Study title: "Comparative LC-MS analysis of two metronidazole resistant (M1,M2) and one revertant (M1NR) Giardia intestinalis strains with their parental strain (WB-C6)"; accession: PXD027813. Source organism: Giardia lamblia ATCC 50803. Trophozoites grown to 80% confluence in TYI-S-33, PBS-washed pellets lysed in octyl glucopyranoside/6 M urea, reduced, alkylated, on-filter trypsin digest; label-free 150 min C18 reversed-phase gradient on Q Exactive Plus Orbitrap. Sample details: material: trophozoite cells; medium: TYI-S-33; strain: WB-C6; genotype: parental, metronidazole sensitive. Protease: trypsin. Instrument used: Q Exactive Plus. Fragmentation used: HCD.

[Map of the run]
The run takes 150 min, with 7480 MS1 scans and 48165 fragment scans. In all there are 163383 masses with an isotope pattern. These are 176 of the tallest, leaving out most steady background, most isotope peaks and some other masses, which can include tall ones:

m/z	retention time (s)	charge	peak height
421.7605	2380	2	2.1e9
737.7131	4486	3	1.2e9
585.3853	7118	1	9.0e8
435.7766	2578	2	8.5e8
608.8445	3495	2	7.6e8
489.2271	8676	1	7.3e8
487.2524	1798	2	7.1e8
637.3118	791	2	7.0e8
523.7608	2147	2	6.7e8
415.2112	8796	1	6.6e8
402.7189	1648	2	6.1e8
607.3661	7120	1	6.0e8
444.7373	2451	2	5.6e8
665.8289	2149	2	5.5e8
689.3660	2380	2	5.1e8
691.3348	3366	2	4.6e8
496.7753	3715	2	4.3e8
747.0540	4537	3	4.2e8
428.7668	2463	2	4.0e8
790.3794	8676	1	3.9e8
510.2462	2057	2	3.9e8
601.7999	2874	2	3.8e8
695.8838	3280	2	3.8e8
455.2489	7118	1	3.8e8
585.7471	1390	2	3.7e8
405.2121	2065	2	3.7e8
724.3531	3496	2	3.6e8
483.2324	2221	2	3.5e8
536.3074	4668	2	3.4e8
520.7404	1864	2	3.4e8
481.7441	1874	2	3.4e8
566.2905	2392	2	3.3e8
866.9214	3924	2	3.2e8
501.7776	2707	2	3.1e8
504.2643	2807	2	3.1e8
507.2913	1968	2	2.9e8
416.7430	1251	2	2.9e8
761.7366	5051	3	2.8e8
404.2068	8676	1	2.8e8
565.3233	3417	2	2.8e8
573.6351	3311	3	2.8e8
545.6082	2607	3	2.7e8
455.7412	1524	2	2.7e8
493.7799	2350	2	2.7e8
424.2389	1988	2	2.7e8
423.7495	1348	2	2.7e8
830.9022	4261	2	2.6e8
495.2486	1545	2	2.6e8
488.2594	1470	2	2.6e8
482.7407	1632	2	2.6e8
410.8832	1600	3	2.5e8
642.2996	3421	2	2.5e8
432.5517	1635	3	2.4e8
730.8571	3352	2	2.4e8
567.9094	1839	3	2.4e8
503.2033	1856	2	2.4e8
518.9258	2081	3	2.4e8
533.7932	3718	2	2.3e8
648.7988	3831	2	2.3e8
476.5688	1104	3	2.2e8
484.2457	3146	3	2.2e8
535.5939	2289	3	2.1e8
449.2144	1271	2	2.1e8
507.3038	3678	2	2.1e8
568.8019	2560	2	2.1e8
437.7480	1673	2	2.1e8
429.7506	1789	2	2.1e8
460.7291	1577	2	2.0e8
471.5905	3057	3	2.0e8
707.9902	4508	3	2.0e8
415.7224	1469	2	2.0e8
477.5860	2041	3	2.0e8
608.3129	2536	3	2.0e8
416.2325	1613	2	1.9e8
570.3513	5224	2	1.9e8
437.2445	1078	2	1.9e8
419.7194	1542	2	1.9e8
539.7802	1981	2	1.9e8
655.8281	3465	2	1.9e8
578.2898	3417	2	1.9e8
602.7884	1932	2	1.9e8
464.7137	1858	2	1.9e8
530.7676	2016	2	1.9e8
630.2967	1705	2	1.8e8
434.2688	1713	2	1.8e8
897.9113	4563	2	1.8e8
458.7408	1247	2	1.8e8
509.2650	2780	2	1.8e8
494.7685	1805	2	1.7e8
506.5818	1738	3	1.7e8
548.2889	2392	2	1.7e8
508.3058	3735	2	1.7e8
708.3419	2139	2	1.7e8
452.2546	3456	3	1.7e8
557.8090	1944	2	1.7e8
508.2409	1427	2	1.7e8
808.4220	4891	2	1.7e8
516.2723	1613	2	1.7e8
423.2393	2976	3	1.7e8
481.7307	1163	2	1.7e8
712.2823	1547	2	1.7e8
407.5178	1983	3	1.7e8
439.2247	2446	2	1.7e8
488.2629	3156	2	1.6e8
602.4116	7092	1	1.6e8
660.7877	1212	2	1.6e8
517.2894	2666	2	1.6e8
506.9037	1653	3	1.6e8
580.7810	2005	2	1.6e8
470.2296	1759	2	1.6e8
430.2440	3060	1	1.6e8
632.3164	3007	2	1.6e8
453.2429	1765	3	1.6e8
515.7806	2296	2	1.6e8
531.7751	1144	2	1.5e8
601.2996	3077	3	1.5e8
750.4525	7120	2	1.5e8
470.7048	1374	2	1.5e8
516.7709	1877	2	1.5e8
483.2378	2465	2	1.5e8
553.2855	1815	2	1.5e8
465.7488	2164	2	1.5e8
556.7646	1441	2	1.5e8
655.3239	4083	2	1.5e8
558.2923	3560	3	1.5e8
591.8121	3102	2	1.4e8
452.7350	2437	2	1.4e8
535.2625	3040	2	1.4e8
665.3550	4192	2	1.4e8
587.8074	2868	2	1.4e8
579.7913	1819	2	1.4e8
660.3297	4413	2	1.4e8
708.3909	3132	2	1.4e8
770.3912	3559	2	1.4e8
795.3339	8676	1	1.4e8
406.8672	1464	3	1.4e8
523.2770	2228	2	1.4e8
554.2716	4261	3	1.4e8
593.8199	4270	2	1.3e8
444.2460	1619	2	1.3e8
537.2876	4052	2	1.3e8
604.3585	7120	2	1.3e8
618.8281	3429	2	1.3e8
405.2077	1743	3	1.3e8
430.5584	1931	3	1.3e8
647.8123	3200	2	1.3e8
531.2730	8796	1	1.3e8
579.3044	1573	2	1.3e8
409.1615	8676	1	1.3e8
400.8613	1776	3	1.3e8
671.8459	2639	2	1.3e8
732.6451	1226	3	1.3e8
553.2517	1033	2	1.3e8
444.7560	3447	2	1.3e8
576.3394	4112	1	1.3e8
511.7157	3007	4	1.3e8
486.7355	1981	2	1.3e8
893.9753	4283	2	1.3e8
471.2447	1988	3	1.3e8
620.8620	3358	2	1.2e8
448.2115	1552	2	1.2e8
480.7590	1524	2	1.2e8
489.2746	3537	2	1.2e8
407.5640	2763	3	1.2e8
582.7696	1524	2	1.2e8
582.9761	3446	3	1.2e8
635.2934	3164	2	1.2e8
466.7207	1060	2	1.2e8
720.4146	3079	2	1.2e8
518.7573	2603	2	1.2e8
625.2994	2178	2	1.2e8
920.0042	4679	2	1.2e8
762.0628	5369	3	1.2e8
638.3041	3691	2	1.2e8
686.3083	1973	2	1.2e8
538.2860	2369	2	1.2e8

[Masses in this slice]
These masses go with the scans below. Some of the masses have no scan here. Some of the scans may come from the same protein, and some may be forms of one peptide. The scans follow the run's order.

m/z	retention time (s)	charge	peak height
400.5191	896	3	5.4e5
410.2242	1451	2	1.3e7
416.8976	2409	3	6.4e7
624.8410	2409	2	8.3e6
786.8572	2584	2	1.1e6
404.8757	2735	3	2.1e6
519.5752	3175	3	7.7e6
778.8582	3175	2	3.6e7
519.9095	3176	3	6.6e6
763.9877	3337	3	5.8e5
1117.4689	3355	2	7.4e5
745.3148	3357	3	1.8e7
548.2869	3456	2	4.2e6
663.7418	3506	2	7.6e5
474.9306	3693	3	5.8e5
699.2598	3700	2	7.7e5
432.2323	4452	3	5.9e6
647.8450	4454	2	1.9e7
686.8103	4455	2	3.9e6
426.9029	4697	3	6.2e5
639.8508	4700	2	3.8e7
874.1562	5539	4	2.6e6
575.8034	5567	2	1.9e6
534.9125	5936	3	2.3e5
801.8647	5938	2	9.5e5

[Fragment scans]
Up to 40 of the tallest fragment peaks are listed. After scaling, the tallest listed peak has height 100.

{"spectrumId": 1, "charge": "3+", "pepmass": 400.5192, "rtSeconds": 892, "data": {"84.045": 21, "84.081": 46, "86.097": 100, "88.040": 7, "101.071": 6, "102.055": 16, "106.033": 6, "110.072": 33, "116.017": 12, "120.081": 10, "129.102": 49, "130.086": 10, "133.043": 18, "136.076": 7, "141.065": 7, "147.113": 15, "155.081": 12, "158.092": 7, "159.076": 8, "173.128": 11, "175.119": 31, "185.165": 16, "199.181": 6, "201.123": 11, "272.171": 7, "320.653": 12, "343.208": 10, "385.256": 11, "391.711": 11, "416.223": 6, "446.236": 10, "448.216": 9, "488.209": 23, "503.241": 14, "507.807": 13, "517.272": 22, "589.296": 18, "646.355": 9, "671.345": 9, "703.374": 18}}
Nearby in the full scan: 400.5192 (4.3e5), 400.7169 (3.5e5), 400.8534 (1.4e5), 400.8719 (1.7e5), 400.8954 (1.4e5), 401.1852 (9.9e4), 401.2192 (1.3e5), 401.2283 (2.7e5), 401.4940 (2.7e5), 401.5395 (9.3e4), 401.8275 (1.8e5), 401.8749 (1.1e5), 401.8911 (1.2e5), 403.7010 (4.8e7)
Peak labels: 86.097: imm(L/I) | 110.072: imm(H) | 133.043: a1 | 158.092: y1-NH3 | 175.119: y1 | 320.653: y5++ | 343.208: y3 | 503.241: y4
Call: C(cam)NATLHC(cam)PAR
Posterior probability: 65%
From: Alpha-7.1 giardin (GL50803_00103373, E2RTP6), if the peptide is right

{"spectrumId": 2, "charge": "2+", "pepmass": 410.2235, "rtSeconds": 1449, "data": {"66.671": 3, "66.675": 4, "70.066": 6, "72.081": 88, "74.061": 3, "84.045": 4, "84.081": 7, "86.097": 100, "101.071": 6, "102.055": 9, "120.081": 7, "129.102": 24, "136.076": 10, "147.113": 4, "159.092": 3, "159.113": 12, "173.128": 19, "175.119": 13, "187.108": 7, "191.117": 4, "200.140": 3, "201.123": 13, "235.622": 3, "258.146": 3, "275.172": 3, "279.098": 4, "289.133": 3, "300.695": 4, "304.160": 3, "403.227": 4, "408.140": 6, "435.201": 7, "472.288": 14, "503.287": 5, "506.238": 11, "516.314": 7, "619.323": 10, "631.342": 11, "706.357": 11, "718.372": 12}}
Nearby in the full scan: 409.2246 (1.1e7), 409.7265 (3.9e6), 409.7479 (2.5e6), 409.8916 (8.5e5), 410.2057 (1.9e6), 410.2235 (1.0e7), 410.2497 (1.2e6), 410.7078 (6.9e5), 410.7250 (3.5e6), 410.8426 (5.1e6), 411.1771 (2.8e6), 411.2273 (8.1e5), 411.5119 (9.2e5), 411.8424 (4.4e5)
Peak labels: 84.045: imm(Q-NH3) | 84.081: imm(K-NH3) | 86.097: imm(L/I) | 101.071: imm(Q) | 129.102: y1-H2O | 147.113: y1 | 173.128: a2 | 201.123: b2 | 258.146: y2-NH3 | 275.172: y2 | 435.201: y3 | 506.238: y4 | 619.323: y5 | 706.357: y6
Call: LSLAC(cam)QK
Posterior probability: 99%
From: Alpha-7.1 giardin (GL50803_00103373, E2RTP6)

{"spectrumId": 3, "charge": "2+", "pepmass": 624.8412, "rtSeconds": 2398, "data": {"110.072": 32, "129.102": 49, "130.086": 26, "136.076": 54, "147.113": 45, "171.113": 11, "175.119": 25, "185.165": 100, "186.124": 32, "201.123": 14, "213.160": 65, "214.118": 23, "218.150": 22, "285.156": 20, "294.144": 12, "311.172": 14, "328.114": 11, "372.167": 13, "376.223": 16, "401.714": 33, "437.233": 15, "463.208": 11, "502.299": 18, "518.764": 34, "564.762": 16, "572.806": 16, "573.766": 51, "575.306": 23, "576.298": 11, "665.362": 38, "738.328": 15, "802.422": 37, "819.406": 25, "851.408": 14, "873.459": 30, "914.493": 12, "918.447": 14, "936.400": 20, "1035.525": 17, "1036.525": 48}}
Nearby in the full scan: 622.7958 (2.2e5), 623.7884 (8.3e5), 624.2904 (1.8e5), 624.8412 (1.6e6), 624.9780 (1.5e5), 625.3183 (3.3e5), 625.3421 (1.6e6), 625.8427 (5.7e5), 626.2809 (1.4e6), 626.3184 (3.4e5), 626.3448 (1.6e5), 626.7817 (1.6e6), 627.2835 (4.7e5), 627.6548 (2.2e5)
Peak labels: 110.072: imm(H) | 129.102: y1-H2O | 130.086: y1-NH3 | 136.076: imm(Y) | 147.113: y1 | 185.165: a2 | 201.123: y2-NH3 | 213.160: b2 | 218.150: y2 | 285.156: int(GNL) | 372.167: int(YAH) | 376.223: b3 | 401.714: y7++ | 437.233: y8++ | 502.299: y5 | 518.764: y9++ | 575.306: y10++ | 665.362: y6 | 802.422: y7 | 873.459: y8 | 918.447: b8 | 1036.525: y9
Call: VLYAHYGNLAK
Posterior probability: 99%
From: Alpha-7.1 giardin (GL50803_00103373, E2RTP6)

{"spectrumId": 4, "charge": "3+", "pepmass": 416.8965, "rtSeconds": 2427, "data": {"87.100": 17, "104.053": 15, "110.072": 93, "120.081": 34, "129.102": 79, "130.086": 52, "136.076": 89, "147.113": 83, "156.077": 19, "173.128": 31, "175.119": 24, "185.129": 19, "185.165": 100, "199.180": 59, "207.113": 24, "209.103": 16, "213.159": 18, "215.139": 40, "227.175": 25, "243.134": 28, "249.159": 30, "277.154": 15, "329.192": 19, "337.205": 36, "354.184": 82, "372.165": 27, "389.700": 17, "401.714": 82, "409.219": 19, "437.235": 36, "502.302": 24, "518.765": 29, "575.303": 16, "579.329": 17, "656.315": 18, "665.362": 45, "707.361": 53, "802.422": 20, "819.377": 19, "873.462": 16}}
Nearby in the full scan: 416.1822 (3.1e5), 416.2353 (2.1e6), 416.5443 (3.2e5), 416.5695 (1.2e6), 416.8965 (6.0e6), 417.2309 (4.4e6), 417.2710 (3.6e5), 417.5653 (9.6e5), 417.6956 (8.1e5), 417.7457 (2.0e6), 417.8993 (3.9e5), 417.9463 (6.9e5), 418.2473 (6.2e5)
The same neutral mass as scan 3, in a different charge state and at about the same time. Recurring here: scan 3's y5, y6, y7, y7++, y8, y8++, y9++ and y10++.
Peak labels: 110.072: imm(H) | 129.102: y1-H2O | 130.086: y1-NH3 | 136.076: imm(Y) | 147.113: y1 | 185.129: int(LA) | 185.165: a2 | 209.103: int(AH) | 213.159: b2 | 249.159: int(LY-CO) | 277.154: int(LY) | 372.165: int(YAH) | 401.714: y7++ | 437.235: y8++ | 502.302: y5 | 518.765: y9++ | 575.303: y10++ | 665.362: y6 | 802.422: y7 | 873.462: y8
Call: VLYAHYGNLAK
Posterior probability: 99%
From: Alpha-7.1 giardin (GL50803_00103373, E2RTP6)

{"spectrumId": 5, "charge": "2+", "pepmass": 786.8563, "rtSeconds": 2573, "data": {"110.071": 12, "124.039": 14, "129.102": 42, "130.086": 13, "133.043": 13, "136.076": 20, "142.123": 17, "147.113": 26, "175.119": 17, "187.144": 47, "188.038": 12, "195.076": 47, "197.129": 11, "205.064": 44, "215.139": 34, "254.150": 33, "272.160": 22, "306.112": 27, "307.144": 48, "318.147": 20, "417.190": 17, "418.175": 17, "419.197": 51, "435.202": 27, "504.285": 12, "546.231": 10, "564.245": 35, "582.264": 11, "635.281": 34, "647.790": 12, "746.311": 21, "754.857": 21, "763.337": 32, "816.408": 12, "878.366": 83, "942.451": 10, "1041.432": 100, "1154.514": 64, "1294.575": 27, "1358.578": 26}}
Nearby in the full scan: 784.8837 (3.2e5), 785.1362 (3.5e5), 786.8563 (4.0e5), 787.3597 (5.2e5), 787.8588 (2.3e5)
Peak labels: 129.102: y1-H2O | 130.086: y1-NH3 | 133.043: imm(C(cam)) | 136.076: imm(Y) | 147.113: y1 | 187.144: a2 | 197.129: b2-H2O | 205.064: int(GM(ox)) | 215.139: b2 | 254.150: b3-H2O | 272.160: b3 | 306.112: int(TGM(ox)) | 307.144: y2 | 318.147: int(GM(ox)L) | 417.190: y3-H2O | 418.175: y3-NH3 | 419.197: b4 | 435.202: y3 | 546.231: y4-H2O | 564.245: y4 | 635.281: y5 | 746.311: y6-NH3 | 754.857: prec-CH4SO++ | 763.337: y6 | 878.366: y7 | 1041.432: y8 | 1154.514: y9 | 1294.575: y11-CH4SO | 1358.578: y11
Call: ITGM(ox)LYDQAEQC(cam)K
Posterior probability: 99%
From: Alpha-7.1 giardin (GL50803_00103373, E2RTP6)

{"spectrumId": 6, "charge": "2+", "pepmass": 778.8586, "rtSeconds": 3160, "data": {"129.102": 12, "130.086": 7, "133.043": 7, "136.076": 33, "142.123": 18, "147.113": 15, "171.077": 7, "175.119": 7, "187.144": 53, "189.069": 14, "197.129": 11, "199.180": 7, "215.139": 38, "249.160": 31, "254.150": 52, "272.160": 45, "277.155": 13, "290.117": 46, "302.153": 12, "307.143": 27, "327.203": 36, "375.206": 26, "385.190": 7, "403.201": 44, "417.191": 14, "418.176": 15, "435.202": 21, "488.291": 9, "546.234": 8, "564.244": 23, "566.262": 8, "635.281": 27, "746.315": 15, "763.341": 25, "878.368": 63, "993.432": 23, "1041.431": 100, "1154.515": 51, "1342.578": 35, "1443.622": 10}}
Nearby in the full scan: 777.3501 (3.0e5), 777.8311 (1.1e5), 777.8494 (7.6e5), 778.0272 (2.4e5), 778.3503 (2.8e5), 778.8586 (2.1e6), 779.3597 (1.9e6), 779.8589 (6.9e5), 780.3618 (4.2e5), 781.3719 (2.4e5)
Compared with scan 5, this peptide measures about 16.00 Da lighter. The peaks in common include that scan's y2, y3, y4, y5, y6, y7, y8 and y9. Moved by the same mass: scan 5's b4 to 403.201, y11 to 1342.578.
Peak labels: 129.102: y1-H2O | 130.086: y1-NH3 | 133.043: imm(C(cam)) | 136.076: imm(Y) | 147.113: y1 | 187.144: a2 | 189.069: int(GM) | 197.129: b2-H2O | 215.139: b2 | 249.160: int(LY-CO) | 254.150: b3-H2O | 272.160: b3 | 277.155: int(LY) | 290.117: y2-NH3 | 302.153: int(GML) | 307.143: y2 | 375.206: a4 | 385.190: b4-H2O | 403.201: b4 | 417.191: y3-H2O | 418.176: y3-NH3 | 435.202: y3 | 546.234: y4-H2O | 564.244: y4 | 635.281: y5 | 746.315: y6-NH3 | 763.341: y6 | 878.368: y7 | 1041.431: y8 | 1154.515: y9 | 1342.578: y11 | 1443.622: y12
Call: ITGMLYDQAEQC(cam)K
Posterior probability: 99%
From: Alpha-7.1 giardin (GL50803_00103373, E2RTP6)

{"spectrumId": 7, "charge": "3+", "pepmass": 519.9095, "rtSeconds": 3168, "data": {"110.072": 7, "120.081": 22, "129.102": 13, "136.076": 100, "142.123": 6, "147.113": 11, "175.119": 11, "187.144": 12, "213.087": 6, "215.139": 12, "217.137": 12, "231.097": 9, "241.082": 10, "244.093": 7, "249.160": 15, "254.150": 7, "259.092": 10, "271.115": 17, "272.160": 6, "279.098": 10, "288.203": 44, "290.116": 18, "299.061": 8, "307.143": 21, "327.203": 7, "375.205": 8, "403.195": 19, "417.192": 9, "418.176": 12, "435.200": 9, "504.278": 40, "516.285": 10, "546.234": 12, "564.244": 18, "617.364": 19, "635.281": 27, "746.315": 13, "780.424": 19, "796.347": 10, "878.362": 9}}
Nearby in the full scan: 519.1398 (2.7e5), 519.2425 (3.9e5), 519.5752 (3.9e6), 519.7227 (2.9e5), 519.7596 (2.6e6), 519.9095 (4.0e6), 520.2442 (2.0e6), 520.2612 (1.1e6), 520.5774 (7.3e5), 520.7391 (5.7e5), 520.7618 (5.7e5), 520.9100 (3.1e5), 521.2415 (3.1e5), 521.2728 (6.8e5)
Peak labels: 129.102: y1-H2O | 136.076: imm(Y) | 147.113: y1 | 187.144: a2 | 215.139: b2 | 244.093: int(DQ) | 254.150: b3-H2O | 272.160: b3 | 279.098: int(YD) | 290.116: y2-NH3 | 307.143: y2 | 417.192: y3-H2O | 418.176: y3-NH3 | 435.200: y3 | 516.285: b5 | 546.234: y4-H2O | 564.244: y4 | 635.281: y5 | 746.315: y6-NH3 | 878.362: y7
Call: ITGMLYDQAEQC(cam)K via the M+1 peak
Posterior probability: 99%
From: Alpha-7.1 giardin (GL50803_00103373, E2RTP6)

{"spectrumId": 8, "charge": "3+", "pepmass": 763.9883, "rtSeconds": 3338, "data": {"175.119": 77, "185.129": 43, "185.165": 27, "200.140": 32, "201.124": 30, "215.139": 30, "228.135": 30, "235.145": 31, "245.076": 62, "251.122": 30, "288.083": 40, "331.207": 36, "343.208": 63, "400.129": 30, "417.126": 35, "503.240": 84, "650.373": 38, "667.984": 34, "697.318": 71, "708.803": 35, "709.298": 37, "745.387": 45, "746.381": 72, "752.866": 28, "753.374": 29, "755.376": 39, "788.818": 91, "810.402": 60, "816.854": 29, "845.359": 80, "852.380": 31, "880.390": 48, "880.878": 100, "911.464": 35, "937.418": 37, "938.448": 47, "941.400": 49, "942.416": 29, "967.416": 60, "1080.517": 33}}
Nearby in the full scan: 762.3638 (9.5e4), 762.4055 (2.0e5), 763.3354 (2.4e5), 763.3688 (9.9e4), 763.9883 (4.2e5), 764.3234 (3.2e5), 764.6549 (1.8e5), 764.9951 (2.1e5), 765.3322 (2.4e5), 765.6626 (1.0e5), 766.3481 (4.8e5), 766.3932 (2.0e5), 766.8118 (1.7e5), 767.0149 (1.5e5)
Peak labels: 175.119: y1 | 185.129: int(LA) | 215.139: int(TL) | 245.076: int(DE) | 288.083: b3 | 343.208: y3 | 417.126: b4 | 503.240: y4 | 697.318: y5 | 708.803: y11++ | 788.818: y12++ | 810.402: y6 | 845.359: y13++ | 880.878: y14++ | 937.418: y15++
Call: GDDELALC(cam)C(cam)C(cam)NATLH(cam)C(cam)PAR
Posterior probability: 90%
From: Alpha-7.1 giardin (GL50803_00103373, E2RTP6)

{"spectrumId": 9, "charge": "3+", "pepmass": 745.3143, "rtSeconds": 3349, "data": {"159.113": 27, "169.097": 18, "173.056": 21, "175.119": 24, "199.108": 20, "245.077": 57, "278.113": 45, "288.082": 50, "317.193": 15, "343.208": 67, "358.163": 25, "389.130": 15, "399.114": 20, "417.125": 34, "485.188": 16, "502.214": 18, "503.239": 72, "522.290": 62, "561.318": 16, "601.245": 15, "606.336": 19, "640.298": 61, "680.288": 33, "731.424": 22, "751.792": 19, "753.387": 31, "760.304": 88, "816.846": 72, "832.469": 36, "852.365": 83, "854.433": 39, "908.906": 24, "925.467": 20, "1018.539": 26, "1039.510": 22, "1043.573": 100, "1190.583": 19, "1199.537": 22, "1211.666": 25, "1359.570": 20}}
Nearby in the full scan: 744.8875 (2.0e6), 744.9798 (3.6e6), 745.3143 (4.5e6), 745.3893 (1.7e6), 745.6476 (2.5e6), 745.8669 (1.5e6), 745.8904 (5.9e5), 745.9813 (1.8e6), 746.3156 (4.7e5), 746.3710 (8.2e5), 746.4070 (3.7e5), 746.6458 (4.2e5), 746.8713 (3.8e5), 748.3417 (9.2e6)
Peak labels: 169.097: int(PA) | 173.056: b2 | 175.119: y1 | 245.077: int(DE) | 288.082: b3 | 343.208: y3 | 358.163: int(DEL) | 389.130: a4 | 399.114: b4-H2O | 417.125: b4 | 503.239: y4 | 601.245: b6 | 640.298: y5 | 680.288: y11++ | 751.792: y12-NH3++ | 753.387: y6 | 760.304: y12++ | 816.846: y13++ | 852.365: y14++ | 854.433: y7 | 908.906: y15++ | 925.467: y8 | 1039.510: y9 | 1199.537: y10 | 1359.570: y11
Call: GDDELALC(cam)C(cam)C(cam)NATLHC(cam)PAR via the M+1 peak
Posterior probability: 99%
From: Alpha-7.1 giardin (GL50803_00103373, E2RTP6)

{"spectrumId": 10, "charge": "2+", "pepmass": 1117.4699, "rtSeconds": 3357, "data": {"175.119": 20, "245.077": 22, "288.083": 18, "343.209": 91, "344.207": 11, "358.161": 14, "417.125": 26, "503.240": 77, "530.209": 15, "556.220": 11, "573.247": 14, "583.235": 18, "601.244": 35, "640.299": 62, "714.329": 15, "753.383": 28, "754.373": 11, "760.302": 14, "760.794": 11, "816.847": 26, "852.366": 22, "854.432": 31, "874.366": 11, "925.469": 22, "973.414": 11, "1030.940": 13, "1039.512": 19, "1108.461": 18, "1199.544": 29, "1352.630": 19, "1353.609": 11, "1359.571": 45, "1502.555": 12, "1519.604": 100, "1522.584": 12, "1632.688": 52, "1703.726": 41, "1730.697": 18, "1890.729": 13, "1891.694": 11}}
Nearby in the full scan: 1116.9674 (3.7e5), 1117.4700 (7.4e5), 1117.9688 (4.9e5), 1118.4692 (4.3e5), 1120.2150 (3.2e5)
Peak labels: 175.119: y1 | 245.077: int(DE) | 288.083: b3 | 343.209: y3 | 358.161: int(DEL) | 417.125: b4 | 503.240: y4 | 530.209: b5 | 573.247: a6 | 583.235: b6-H2O | 601.244: b6 | 640.299: y5 | 714.329: b7 | 753.383: y6 | 760.302: y12++ | 816.847: y13++ | 852.366: y14++ | 854.432: y7 | 874.366: b8 | 925.469: y8 | 1030.940: y17++ | 1039.512: y9 | 1108.461: prec-NH3++ | 1199.544: y10 | 1359.571: y11 | 1519.604: y12 | 1632.688: y13 | 1703.726: y14 | 1730.697: b15 | 1890.729: b16
Call: GDDELALC(cam)C(cam)C(cam)NATLHC(cam)PAR via the M+1 peak
Posterior probability: 99%
From: Alpha-7.1 giardin (GL50803_00103373, E2RTP6)

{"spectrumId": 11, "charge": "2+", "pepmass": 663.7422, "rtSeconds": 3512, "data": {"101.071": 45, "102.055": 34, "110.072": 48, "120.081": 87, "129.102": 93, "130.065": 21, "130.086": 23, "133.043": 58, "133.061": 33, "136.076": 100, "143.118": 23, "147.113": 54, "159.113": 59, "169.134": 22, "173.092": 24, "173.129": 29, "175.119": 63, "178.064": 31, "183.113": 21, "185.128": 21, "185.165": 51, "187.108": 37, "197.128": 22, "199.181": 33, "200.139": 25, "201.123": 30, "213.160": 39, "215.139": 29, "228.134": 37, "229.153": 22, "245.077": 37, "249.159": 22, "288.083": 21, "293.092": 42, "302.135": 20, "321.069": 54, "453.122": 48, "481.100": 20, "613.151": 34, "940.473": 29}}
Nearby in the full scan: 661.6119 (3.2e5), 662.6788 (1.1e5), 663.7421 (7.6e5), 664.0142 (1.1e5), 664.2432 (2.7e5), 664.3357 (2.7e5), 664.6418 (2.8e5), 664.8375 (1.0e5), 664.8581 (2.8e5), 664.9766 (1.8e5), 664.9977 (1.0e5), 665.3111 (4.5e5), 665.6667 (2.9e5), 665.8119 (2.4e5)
Peak labels: 102.055: imm(E) | 133.043: imm(C(cam)) | 133.061: y1 | 288.083: b3 | 293.092: y2 | 453.122: y3 | 613.151: y4
Call: GDDELALC(cam)C(cam)C(cam)N
Posterior probability: 80%
From: Alpha-7.1 giardin (GL50803_00103373, E2RTP6), if the peptide is right

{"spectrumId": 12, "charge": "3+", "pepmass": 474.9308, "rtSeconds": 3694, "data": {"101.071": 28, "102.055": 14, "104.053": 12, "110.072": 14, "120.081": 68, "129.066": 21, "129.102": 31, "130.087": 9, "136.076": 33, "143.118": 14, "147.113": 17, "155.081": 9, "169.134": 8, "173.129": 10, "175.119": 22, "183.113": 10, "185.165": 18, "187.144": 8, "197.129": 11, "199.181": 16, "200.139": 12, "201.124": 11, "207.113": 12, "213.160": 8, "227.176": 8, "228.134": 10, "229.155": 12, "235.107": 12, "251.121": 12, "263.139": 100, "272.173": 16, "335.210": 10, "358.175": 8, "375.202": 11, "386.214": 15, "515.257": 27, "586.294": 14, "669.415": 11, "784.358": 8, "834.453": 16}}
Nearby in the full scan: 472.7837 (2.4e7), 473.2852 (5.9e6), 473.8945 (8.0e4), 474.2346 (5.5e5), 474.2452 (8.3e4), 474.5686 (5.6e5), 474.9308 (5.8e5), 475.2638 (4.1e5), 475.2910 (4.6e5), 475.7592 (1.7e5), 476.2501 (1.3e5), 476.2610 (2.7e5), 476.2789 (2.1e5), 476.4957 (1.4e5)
Peak labels: 101.071: a2 | 129.066: b2 | 129.102: y1-H2O | 130.087: y1-NH3 | 136.076: imm(Y) | 147.113: y1 | 834.453: y7
Call: GAAYLLSLAC(cam)QKK
Posterior probability: 90%
From: Alpha-7.1 giardin (GL50803_00103373, E2RTP6)

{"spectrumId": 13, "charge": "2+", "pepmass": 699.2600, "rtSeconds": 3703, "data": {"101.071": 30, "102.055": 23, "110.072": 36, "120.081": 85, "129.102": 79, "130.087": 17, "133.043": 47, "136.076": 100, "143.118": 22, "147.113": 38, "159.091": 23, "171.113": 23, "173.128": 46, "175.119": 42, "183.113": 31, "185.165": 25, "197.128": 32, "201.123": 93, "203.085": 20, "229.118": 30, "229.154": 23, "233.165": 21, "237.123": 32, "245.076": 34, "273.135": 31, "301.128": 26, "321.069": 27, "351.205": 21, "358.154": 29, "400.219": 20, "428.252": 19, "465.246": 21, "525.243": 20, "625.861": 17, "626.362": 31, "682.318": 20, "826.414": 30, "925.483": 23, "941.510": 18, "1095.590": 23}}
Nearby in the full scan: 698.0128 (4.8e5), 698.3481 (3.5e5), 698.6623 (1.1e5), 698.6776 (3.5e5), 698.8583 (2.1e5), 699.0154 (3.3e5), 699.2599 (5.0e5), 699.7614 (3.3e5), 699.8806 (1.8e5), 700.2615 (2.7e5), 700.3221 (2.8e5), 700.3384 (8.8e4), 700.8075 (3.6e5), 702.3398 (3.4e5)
Peak labels: 102.055: imm(E) | 133.043: imm(C(cam))
Call: GDDELALC(cam)C(cam)C(cam)NA
Posterior probability: 60%
From: Alpha-7.1 giardin (GL50803_00103373, E2RTP6), if the peptide is right

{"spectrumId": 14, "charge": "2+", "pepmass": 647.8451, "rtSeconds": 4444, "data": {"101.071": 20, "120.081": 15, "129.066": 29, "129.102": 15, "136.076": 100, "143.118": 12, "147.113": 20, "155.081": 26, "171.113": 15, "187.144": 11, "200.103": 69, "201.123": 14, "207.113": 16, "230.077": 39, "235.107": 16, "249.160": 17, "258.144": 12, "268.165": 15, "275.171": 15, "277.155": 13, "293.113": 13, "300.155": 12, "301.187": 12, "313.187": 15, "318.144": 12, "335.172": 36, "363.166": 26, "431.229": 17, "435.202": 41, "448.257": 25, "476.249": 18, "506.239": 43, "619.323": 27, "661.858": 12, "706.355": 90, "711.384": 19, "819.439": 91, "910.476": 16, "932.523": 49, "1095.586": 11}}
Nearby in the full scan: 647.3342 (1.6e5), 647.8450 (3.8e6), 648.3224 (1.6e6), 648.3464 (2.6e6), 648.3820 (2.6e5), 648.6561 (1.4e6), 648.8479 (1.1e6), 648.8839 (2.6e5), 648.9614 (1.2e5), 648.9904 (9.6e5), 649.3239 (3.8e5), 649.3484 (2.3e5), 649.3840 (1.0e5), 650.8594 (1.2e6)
Against scan 12, the neutral mass is about 128.09 Da lighter. The peaks in common include scan 12's b2 and y1. Moved by the same mass: that scan's y7 to 706.355 (y6 here).
Peak labels: 101.071: a2 | 129.066: b2 | 129.102: y1-H2O | 136.076: imm(Y) | 147.113: y1 | 200.103: b3 | 201.123: int(LS) | 207.113: int(AY-CO) | 235.107: int(AY) | 249.160: int(YL-CO) | 258.144: y2-NH3 | 275.171: y2 | 277.155: int(YL) | 335.172: a4 | 363.166: b4 | 435.202: y3 | 448.257: a5 | 476.249: b5 | 506.239: y4 | 619.323: y5 | 706.355: y6 | 819.439: y7 | 932.523: y8 | 1095.586: y9
Call: GAAYLLSLAC(cam)QK
Posterior probability: 99%
From: Alpha-7.1 giardin (GL50803_00103373, E2RTP6)

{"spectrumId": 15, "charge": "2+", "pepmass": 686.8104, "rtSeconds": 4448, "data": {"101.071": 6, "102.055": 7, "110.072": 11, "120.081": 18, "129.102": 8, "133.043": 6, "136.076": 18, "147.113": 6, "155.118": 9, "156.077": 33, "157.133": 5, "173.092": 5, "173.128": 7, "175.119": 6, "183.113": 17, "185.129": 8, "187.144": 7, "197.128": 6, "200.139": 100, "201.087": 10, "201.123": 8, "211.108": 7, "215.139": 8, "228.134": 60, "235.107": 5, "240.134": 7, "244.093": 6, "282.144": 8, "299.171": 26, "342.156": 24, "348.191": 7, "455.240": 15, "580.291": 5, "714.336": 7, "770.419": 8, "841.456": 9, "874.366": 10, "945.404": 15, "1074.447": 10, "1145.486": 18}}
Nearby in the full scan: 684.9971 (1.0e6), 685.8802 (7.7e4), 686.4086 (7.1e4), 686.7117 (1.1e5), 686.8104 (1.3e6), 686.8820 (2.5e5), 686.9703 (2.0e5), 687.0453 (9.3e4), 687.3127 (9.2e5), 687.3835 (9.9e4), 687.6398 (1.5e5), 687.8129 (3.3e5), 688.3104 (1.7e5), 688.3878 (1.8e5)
Peak labels: 102.055: imm(E) | 110.072: imm(H) | 133.043: imm(C(cam)) | 156.077: y1 | 157.133: int(LA-CO) | 173.092: int(AE-CO) | 185.129: int(LA) | 200.139: a2 | 201.087: int(AE) | 211.108: b2-NH3 | 228.134: b2 | 282.144: b3-NH3 | 299.171: b3 | 342.156: y2 | 455.240: y3 | 714.336: y5 | 874.366: y6 | 945.404: y7 | 1074.447: y8 | 1145.486: y9
Call: NLAEAC(cam)C(cam)VLWH
Posterior probability: 99%
From: Alpha-7.1 giardin (GL50803_00103373, E2RTP6)

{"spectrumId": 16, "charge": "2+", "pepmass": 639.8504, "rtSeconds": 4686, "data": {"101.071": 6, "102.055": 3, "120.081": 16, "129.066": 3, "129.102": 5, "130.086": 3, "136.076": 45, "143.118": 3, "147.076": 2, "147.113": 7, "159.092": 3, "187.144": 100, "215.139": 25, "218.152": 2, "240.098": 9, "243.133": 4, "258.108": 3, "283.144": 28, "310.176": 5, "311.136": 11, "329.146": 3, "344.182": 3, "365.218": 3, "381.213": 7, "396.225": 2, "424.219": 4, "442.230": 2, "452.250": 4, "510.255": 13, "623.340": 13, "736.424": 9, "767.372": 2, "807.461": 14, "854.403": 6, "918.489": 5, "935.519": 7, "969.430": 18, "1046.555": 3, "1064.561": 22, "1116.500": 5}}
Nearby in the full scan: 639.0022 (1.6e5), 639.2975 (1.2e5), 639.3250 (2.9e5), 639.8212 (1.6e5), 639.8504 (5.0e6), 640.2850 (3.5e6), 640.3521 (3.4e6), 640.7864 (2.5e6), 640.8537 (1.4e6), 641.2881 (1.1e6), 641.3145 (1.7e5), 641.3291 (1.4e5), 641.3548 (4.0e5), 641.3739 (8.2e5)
Peak labels: 101.071: imm(Q) | 102.055: imm(E) | 129.102: y1-H2O | 130.086: y1-NH3 | 136.076: imm(Y) | 147.113: y1 | 187.144: a2 | 215.139: b2 | 240.098: int(EQ-H2O) | 243.133: int(IE) | 258.108: int(EQ) | 310.176: y2 | 311.136: int(EQA-H2O) | 329.146: int(EQA) | 344.182: b3 | 381.213: y3 | 442.230: int(IEQA) | 510.255: y4 | 623.340: y5 | 736.424: y6 | 807.461: y7 | 918.489: y8-NH3 | 935.519: y8 | 1046.555: y9-H2O | 1064.561: y9
Call: TIEQALIEAYK
Posterior probability: 50%
Close rivals: TIEQAIIEAYK 50%
Leucine and isoleucine cannot be told apart here.
From: Alpha-7.1 giardin (GL50803_00103373, E2RTP6)

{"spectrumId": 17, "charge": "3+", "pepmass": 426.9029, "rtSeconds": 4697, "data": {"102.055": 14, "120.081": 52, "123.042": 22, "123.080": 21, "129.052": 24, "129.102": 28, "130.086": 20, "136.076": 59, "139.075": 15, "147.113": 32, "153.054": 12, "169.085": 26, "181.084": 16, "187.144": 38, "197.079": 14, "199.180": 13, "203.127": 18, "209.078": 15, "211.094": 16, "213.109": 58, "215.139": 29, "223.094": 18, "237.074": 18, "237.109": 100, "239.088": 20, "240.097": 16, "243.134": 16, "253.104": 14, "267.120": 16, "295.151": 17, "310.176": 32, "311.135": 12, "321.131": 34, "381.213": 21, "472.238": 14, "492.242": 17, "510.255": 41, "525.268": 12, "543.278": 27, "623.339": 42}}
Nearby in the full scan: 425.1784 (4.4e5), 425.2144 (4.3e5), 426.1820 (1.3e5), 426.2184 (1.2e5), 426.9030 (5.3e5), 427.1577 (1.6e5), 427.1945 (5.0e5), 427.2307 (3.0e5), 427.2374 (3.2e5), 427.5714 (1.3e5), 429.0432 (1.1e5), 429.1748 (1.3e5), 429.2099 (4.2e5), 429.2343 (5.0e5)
Peak labels: 102.055: imm(E) | 129.102: y1-H2O | 130.086: y1-NH3 | 136.076: imm(Y) | 147.113: y1 | 187.144: a2 | 215.139: b2 | 310.176: y2 | 381.213: y3 | 472.238: b4 | 492.242: y4-H2O | 510.255: y4 | 525.268: b5-H2O | 543.278: b5 | 623.339: y5
Call: TIEQALIEAYK
Posterior probability: 50%
Close rivals: TIEQAIIEAYK 50%
Leucine and isoleucine cannot be told apart here.
From: Alpha-7.1 giardin (GL50803_00103373, E2RTP6)

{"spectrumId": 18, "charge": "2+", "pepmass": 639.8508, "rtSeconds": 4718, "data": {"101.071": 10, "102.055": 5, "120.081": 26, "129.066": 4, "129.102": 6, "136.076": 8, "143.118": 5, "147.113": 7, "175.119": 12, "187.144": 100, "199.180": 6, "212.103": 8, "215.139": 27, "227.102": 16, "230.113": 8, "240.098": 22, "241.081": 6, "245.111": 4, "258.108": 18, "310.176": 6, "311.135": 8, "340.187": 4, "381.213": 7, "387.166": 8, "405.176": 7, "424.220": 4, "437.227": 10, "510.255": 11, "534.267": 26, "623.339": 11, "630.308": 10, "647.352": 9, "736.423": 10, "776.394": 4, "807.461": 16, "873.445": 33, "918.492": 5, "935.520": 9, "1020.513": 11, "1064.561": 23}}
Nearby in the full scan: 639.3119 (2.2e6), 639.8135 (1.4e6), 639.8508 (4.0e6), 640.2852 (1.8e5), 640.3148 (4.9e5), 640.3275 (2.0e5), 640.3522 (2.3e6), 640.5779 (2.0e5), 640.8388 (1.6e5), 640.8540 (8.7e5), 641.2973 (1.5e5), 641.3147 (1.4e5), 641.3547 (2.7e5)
Peak labels: 101.071: imm(Q) | 102.055: imm(E) | 129.102: y1-H2O | 136.076: imm(Y) | 147.113: y1 | 187.144: a2 | 215.139: b2 | 230.113: int(EQ-CO) | 240.098: int(EQ-H2O) | 258.108: int(EQ) | 310.176: y2 | 381.213: y3 | 510.255: y4 | 623.339: y5 | 736.423: y6 | 807.461: y7 | 918.492: y8-NH3 | 935.520: y8 | 1064.561: y9
Call: TIEQALIEAYK
Posterior probability: 50%
Close rivals: TIEQAIIEAYK 50%
Leucine and isoleucine cannot be told apart here.
From: Alpha-7.1 giardin (GL50803_00103373, E2RTP6)

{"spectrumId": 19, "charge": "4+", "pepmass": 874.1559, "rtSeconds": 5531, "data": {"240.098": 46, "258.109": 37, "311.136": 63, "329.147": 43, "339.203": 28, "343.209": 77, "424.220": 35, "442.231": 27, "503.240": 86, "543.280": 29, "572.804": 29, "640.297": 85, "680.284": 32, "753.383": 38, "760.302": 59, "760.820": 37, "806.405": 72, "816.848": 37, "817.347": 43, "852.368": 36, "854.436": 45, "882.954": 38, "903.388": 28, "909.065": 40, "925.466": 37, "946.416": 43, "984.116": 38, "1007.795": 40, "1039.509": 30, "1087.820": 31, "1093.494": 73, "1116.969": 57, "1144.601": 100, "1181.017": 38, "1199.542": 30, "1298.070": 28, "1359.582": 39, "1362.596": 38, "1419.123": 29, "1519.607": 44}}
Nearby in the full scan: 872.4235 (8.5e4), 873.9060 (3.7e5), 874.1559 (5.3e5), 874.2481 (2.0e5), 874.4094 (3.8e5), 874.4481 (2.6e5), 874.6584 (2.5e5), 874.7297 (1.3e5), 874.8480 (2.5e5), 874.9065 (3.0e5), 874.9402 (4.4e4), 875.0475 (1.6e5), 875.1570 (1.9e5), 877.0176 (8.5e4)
Peak labels: 240.098: int(EQ-H2O) | 258.109: int(EQ) | 311.136: int(EQA-H2O) | 329.147: int(EQA) | 343.209: y3 | 442.231: int(IEQA) | 503.240: y4 | 543.280: b5 | 640.297: y5 | 680.284: y11++ | 753.383: y6 | 760.302: y12++ | 816.848: y13++ | 817.347: y13++ isotope | 852.368: y14++ | 854.436: y7 | 925.466: y8 | 946.416: y24+++ | 984.116: y25+++ | 1007.795: y26+++ | 1039.509: y9 | 1093.494: y28+++ | 1116.969: y19++ | 1181.017: y20++ | 1199.542: y10 | 1298.070: y22++ | 1359.582: y11 | 1362.596: y23++ | 1419.123: y24++ | 1519.607: y12
Call: TIEQALIEAYKGDDELALC(cam)C(cam)C(cam)NATLHC(cam)PAR via the M+1 peak
Posterior probability: 70%
Close rivals: TIEQAIIEAYKGDDELALC(cam)C(cam)C(cam)NATLHC(cam)PAR via the M+1 peak 30%
Leucine and isoleucine cannot be told apart here.
From: Alpha-7.1 giardin (GL50803_00103373, E2RTP6)

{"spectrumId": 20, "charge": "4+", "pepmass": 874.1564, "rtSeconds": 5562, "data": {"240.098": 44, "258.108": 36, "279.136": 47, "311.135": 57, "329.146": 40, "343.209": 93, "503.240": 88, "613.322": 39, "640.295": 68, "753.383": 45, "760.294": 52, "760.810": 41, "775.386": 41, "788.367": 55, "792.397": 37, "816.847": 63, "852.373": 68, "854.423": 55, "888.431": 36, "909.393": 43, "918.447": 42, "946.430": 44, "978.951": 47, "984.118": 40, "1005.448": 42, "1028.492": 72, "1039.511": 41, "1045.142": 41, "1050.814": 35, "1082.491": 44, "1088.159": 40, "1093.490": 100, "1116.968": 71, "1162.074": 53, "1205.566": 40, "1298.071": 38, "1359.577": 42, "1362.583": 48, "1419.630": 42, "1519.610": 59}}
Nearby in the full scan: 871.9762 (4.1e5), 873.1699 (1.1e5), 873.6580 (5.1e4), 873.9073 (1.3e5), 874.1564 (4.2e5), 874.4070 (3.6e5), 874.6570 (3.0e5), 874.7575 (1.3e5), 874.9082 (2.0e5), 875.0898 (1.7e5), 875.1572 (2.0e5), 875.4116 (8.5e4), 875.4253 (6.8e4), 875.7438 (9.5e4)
Peak labels: 240.098: int(EQ-H2O) | 258.108: int(EQ) | 311.135: int(EQA-H2O) | 329.146: int(EQA) | 343.209: y3 | 503.240: y4 | 640.295: y5 | 753.383: y6 | 760.294: y12++ | 816.847: y13++ | 852.373: y14++ | 854.423: y7 | 946.430: y24+++ | 984.118: y25+++ | 1039.511: y9 | 1050.814: b27+++ | 1093.490: y28+++ | 1116.968: y19++ | 1298.071: y22++ | 1359.577: y11 | 1362.583: y23++ | 1519.610: y12
Call: TIEQALIEAYKGDDELALC(cam)C(cam)C(cam)NATLHC(cam)PAR via the M+1 peak
Posterior probability: 70%
Close rivals: TIEQAIIEAYKGDDELALC(cam)C(cam)C(cam)NATLHC(cam)PAR via the M+1 peak 30%
Leucine and isoleucine cannot be told apart here.
From: Alpha-7.1 giardin (GL50803_00103373, E2RTP6)

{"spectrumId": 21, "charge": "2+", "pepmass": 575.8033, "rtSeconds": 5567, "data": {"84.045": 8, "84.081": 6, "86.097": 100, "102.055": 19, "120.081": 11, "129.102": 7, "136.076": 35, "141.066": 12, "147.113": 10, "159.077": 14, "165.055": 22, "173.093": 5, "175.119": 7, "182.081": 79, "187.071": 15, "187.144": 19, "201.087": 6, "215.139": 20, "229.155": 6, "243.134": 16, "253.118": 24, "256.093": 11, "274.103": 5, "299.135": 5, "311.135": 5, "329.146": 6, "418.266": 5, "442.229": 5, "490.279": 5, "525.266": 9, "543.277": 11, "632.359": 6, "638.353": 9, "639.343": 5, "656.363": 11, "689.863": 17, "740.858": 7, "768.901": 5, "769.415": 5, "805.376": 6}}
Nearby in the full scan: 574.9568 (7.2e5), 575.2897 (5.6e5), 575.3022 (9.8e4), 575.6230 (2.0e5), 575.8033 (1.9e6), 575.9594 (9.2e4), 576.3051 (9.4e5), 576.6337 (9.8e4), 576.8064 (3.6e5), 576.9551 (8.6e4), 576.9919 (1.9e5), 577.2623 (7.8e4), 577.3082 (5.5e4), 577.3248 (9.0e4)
Peak labels: 84.045: imm(E-H2O) | 86.097: imm(L/I) | 102.055: imm(E) | 136.076: imm(Y) | 173.093: int(EA-CO) | 182.081: y1 | 187.144: a2 | 201.087: int(EA) | 215.139: b2 | 243.134: int(IE) | 253.118: y2 | 311.135: int(EQA-H2O) | 329.146: int(EQA) | 442.229: int(IEQA) | 525.266: b5-H2O | 543.277: b5 | 638.353: b6-H2O | 656.363: b6
Call: TIEQALIEAY
Posterior probability: 70%
Close rivals: TIEQAIIEAY 30%
Leucine and isoleucine cannot be told apart here.
From: Alpha-7.1 giardin (GL50803_00103373, E2RTP6)

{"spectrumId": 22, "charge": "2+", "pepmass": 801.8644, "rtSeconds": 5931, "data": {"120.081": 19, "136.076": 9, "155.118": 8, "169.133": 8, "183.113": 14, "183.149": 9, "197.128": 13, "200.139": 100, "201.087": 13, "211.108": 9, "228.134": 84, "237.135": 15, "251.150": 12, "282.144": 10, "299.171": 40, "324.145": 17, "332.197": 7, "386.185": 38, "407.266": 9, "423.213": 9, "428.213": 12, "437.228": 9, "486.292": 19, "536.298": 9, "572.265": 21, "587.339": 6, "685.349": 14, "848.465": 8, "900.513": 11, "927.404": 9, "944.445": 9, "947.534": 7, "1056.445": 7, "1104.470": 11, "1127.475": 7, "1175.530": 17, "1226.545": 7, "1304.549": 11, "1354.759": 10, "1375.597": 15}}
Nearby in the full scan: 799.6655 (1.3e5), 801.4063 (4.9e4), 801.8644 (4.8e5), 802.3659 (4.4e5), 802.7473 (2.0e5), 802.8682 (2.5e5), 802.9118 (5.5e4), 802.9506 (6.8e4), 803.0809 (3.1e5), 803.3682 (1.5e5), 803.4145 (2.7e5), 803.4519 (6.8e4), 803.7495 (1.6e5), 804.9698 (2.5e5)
Against scan 15, this peptide measures about 230.11 Da heavier. Recurring here: that scan's b2 and b3. Shifted by that mass: scan 15's y1 to 386.185 (y3 here), y2 to 572.265 (y4 here), y3 to 685.349 (y5 here), y5 to 944.445 (y7 here), y6 to 1104.470 (y8 here).
Peak labels: 200.139: a2 | 201.087: int(AE) | 211.108: b2-NH3 | 228.134: b2 | 237.135: int(HV) | 282.144: b3-NH3 | 299.171: b3 | 324.145: int(WH) | 386.185: y3 | 423.213: int(WHV) | 428.213: b4 | 437.228: int(LWH) | 536.298: int(VLWH) | 572.265: y4 | 685.349: y5 | 944.445: y7 | 1104.470: y8 | 1304.549: y10 | 1375.597: y11
Call: NLAEAC(cam)C(cam)VLWHVM
Posterior probability: 99%
From: Alpha-7.1 giardin (GL50803_00103373, E2RTP6)

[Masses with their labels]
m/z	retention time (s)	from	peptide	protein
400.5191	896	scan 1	C(cam)NATLHC(cam)PAR (uncertain)	Alpha-7.1 giardin (E2RTP6), if the peptide is right
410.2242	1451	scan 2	LSLAC(cam)QK	Alpha-7.1 giardin (E2RTP6)
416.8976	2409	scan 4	VLYAHYGNLAK	Alpha-7.1 giardin (E2RTP6)
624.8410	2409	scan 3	VLYAHYGNLAK	Alpha-7.1 giardin (E2RTP6)
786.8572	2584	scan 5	ITGM(ox)LYDQAEQC(cam)K	Alpha-7.1 giardin (E2RTP6)
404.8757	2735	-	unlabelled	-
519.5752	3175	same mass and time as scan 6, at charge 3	ITGMLYDQAEQC(cam)K	Alpha-7.1 giardin (E2RTP6)
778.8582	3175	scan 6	ITGMLYDQAEQC(cam)K	Alpha-7.1 giardin (E2RTP6)
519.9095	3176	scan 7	ITGMLYDQAEQC(cam)K via the M+1 peak	Alpha-7.1 giardin (E2RTP6)
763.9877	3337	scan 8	GDDELALC(cam)C(cam)C(cam)NATLH(cam)C(cam)PAR	Alpha-7.1 giardin (E2RTP6)
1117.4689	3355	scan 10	GDDELALC(cam)C(cam)C(cam)NATLHC(cam)PAR via the M+1 peak	Alpha-7.1 giardin (E2RTP6)
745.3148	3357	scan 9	GDDELALC(cam)C(cam)C(cam)NATLHC(cam)PAR via the M+1 peak	Alpha-7.1 giardin (E2RTP6)
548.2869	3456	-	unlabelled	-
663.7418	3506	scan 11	GDDELALC(cam)C(cam)C(cam)N (uncertain)	Alpha-7.1 giardin (E2RTP6), if the peptide is right
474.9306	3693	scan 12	GAAYLLSLAC(cam)QKK	Alpha-7.1 giardin (E2RTP6)
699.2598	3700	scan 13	GDDELALC(cam)C(cam)C(cam)NA (uncertain)	Alpha-7.1 giardin (E2RTP6), if the peptide is right
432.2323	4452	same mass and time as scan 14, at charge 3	GAAYLLSLAC(cam)QK	Alpha-7.1 giardin (E2RTP6)
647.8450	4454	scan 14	GAAYLLSLAC(cam)QK	Alpha-7.1 giardin (E2RTP6)
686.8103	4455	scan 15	NLAEAC(cam)C(cam)VLWH	Alpha-7.1 giardin (E2RTP6)
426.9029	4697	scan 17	TIEQALIEAYK (I or L uncertain)	Alpha-7.1 giardin (E2RTP6)
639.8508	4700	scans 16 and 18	TIEQALIEAYK (I or L uncertain)	Alpha-7.1 giardin (E2RTP6)
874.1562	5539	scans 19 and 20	TIEQALIEAYKGDDELALC(cam)C(cam)C(cam)NATLHC(cam)PAR via the M+1 peak (I or L uncertain)	Alpha-7.1 giardin (E2RTP6)
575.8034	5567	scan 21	TIEQALIEAY (I or L uncertain)	Alpha-7.1 giardin (E2RTP6)
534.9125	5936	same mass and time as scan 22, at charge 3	NLAEAC(cam)C(cam)VLWHVM	Alpha-7.1 giardin (E2RTP6)
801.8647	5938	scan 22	NLAEAC(cam)C(cam)VLWHVM	Alpha-7.1 giardin (E2RTP6)

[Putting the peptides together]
- Scans 2, 3, 4, 5, 6, 7, 8, 9, 10, 12, 14, 15, 16, 17, 18, 19, 20, 21 and 22: 11 peptides of Alpha-7.1 giardin (GL50803_00103373, E2RTP6). These scans cover residues 293-335, 344-367 and 376-388 of its 388 residues. Scans 1, 11 and 13 may belong here too.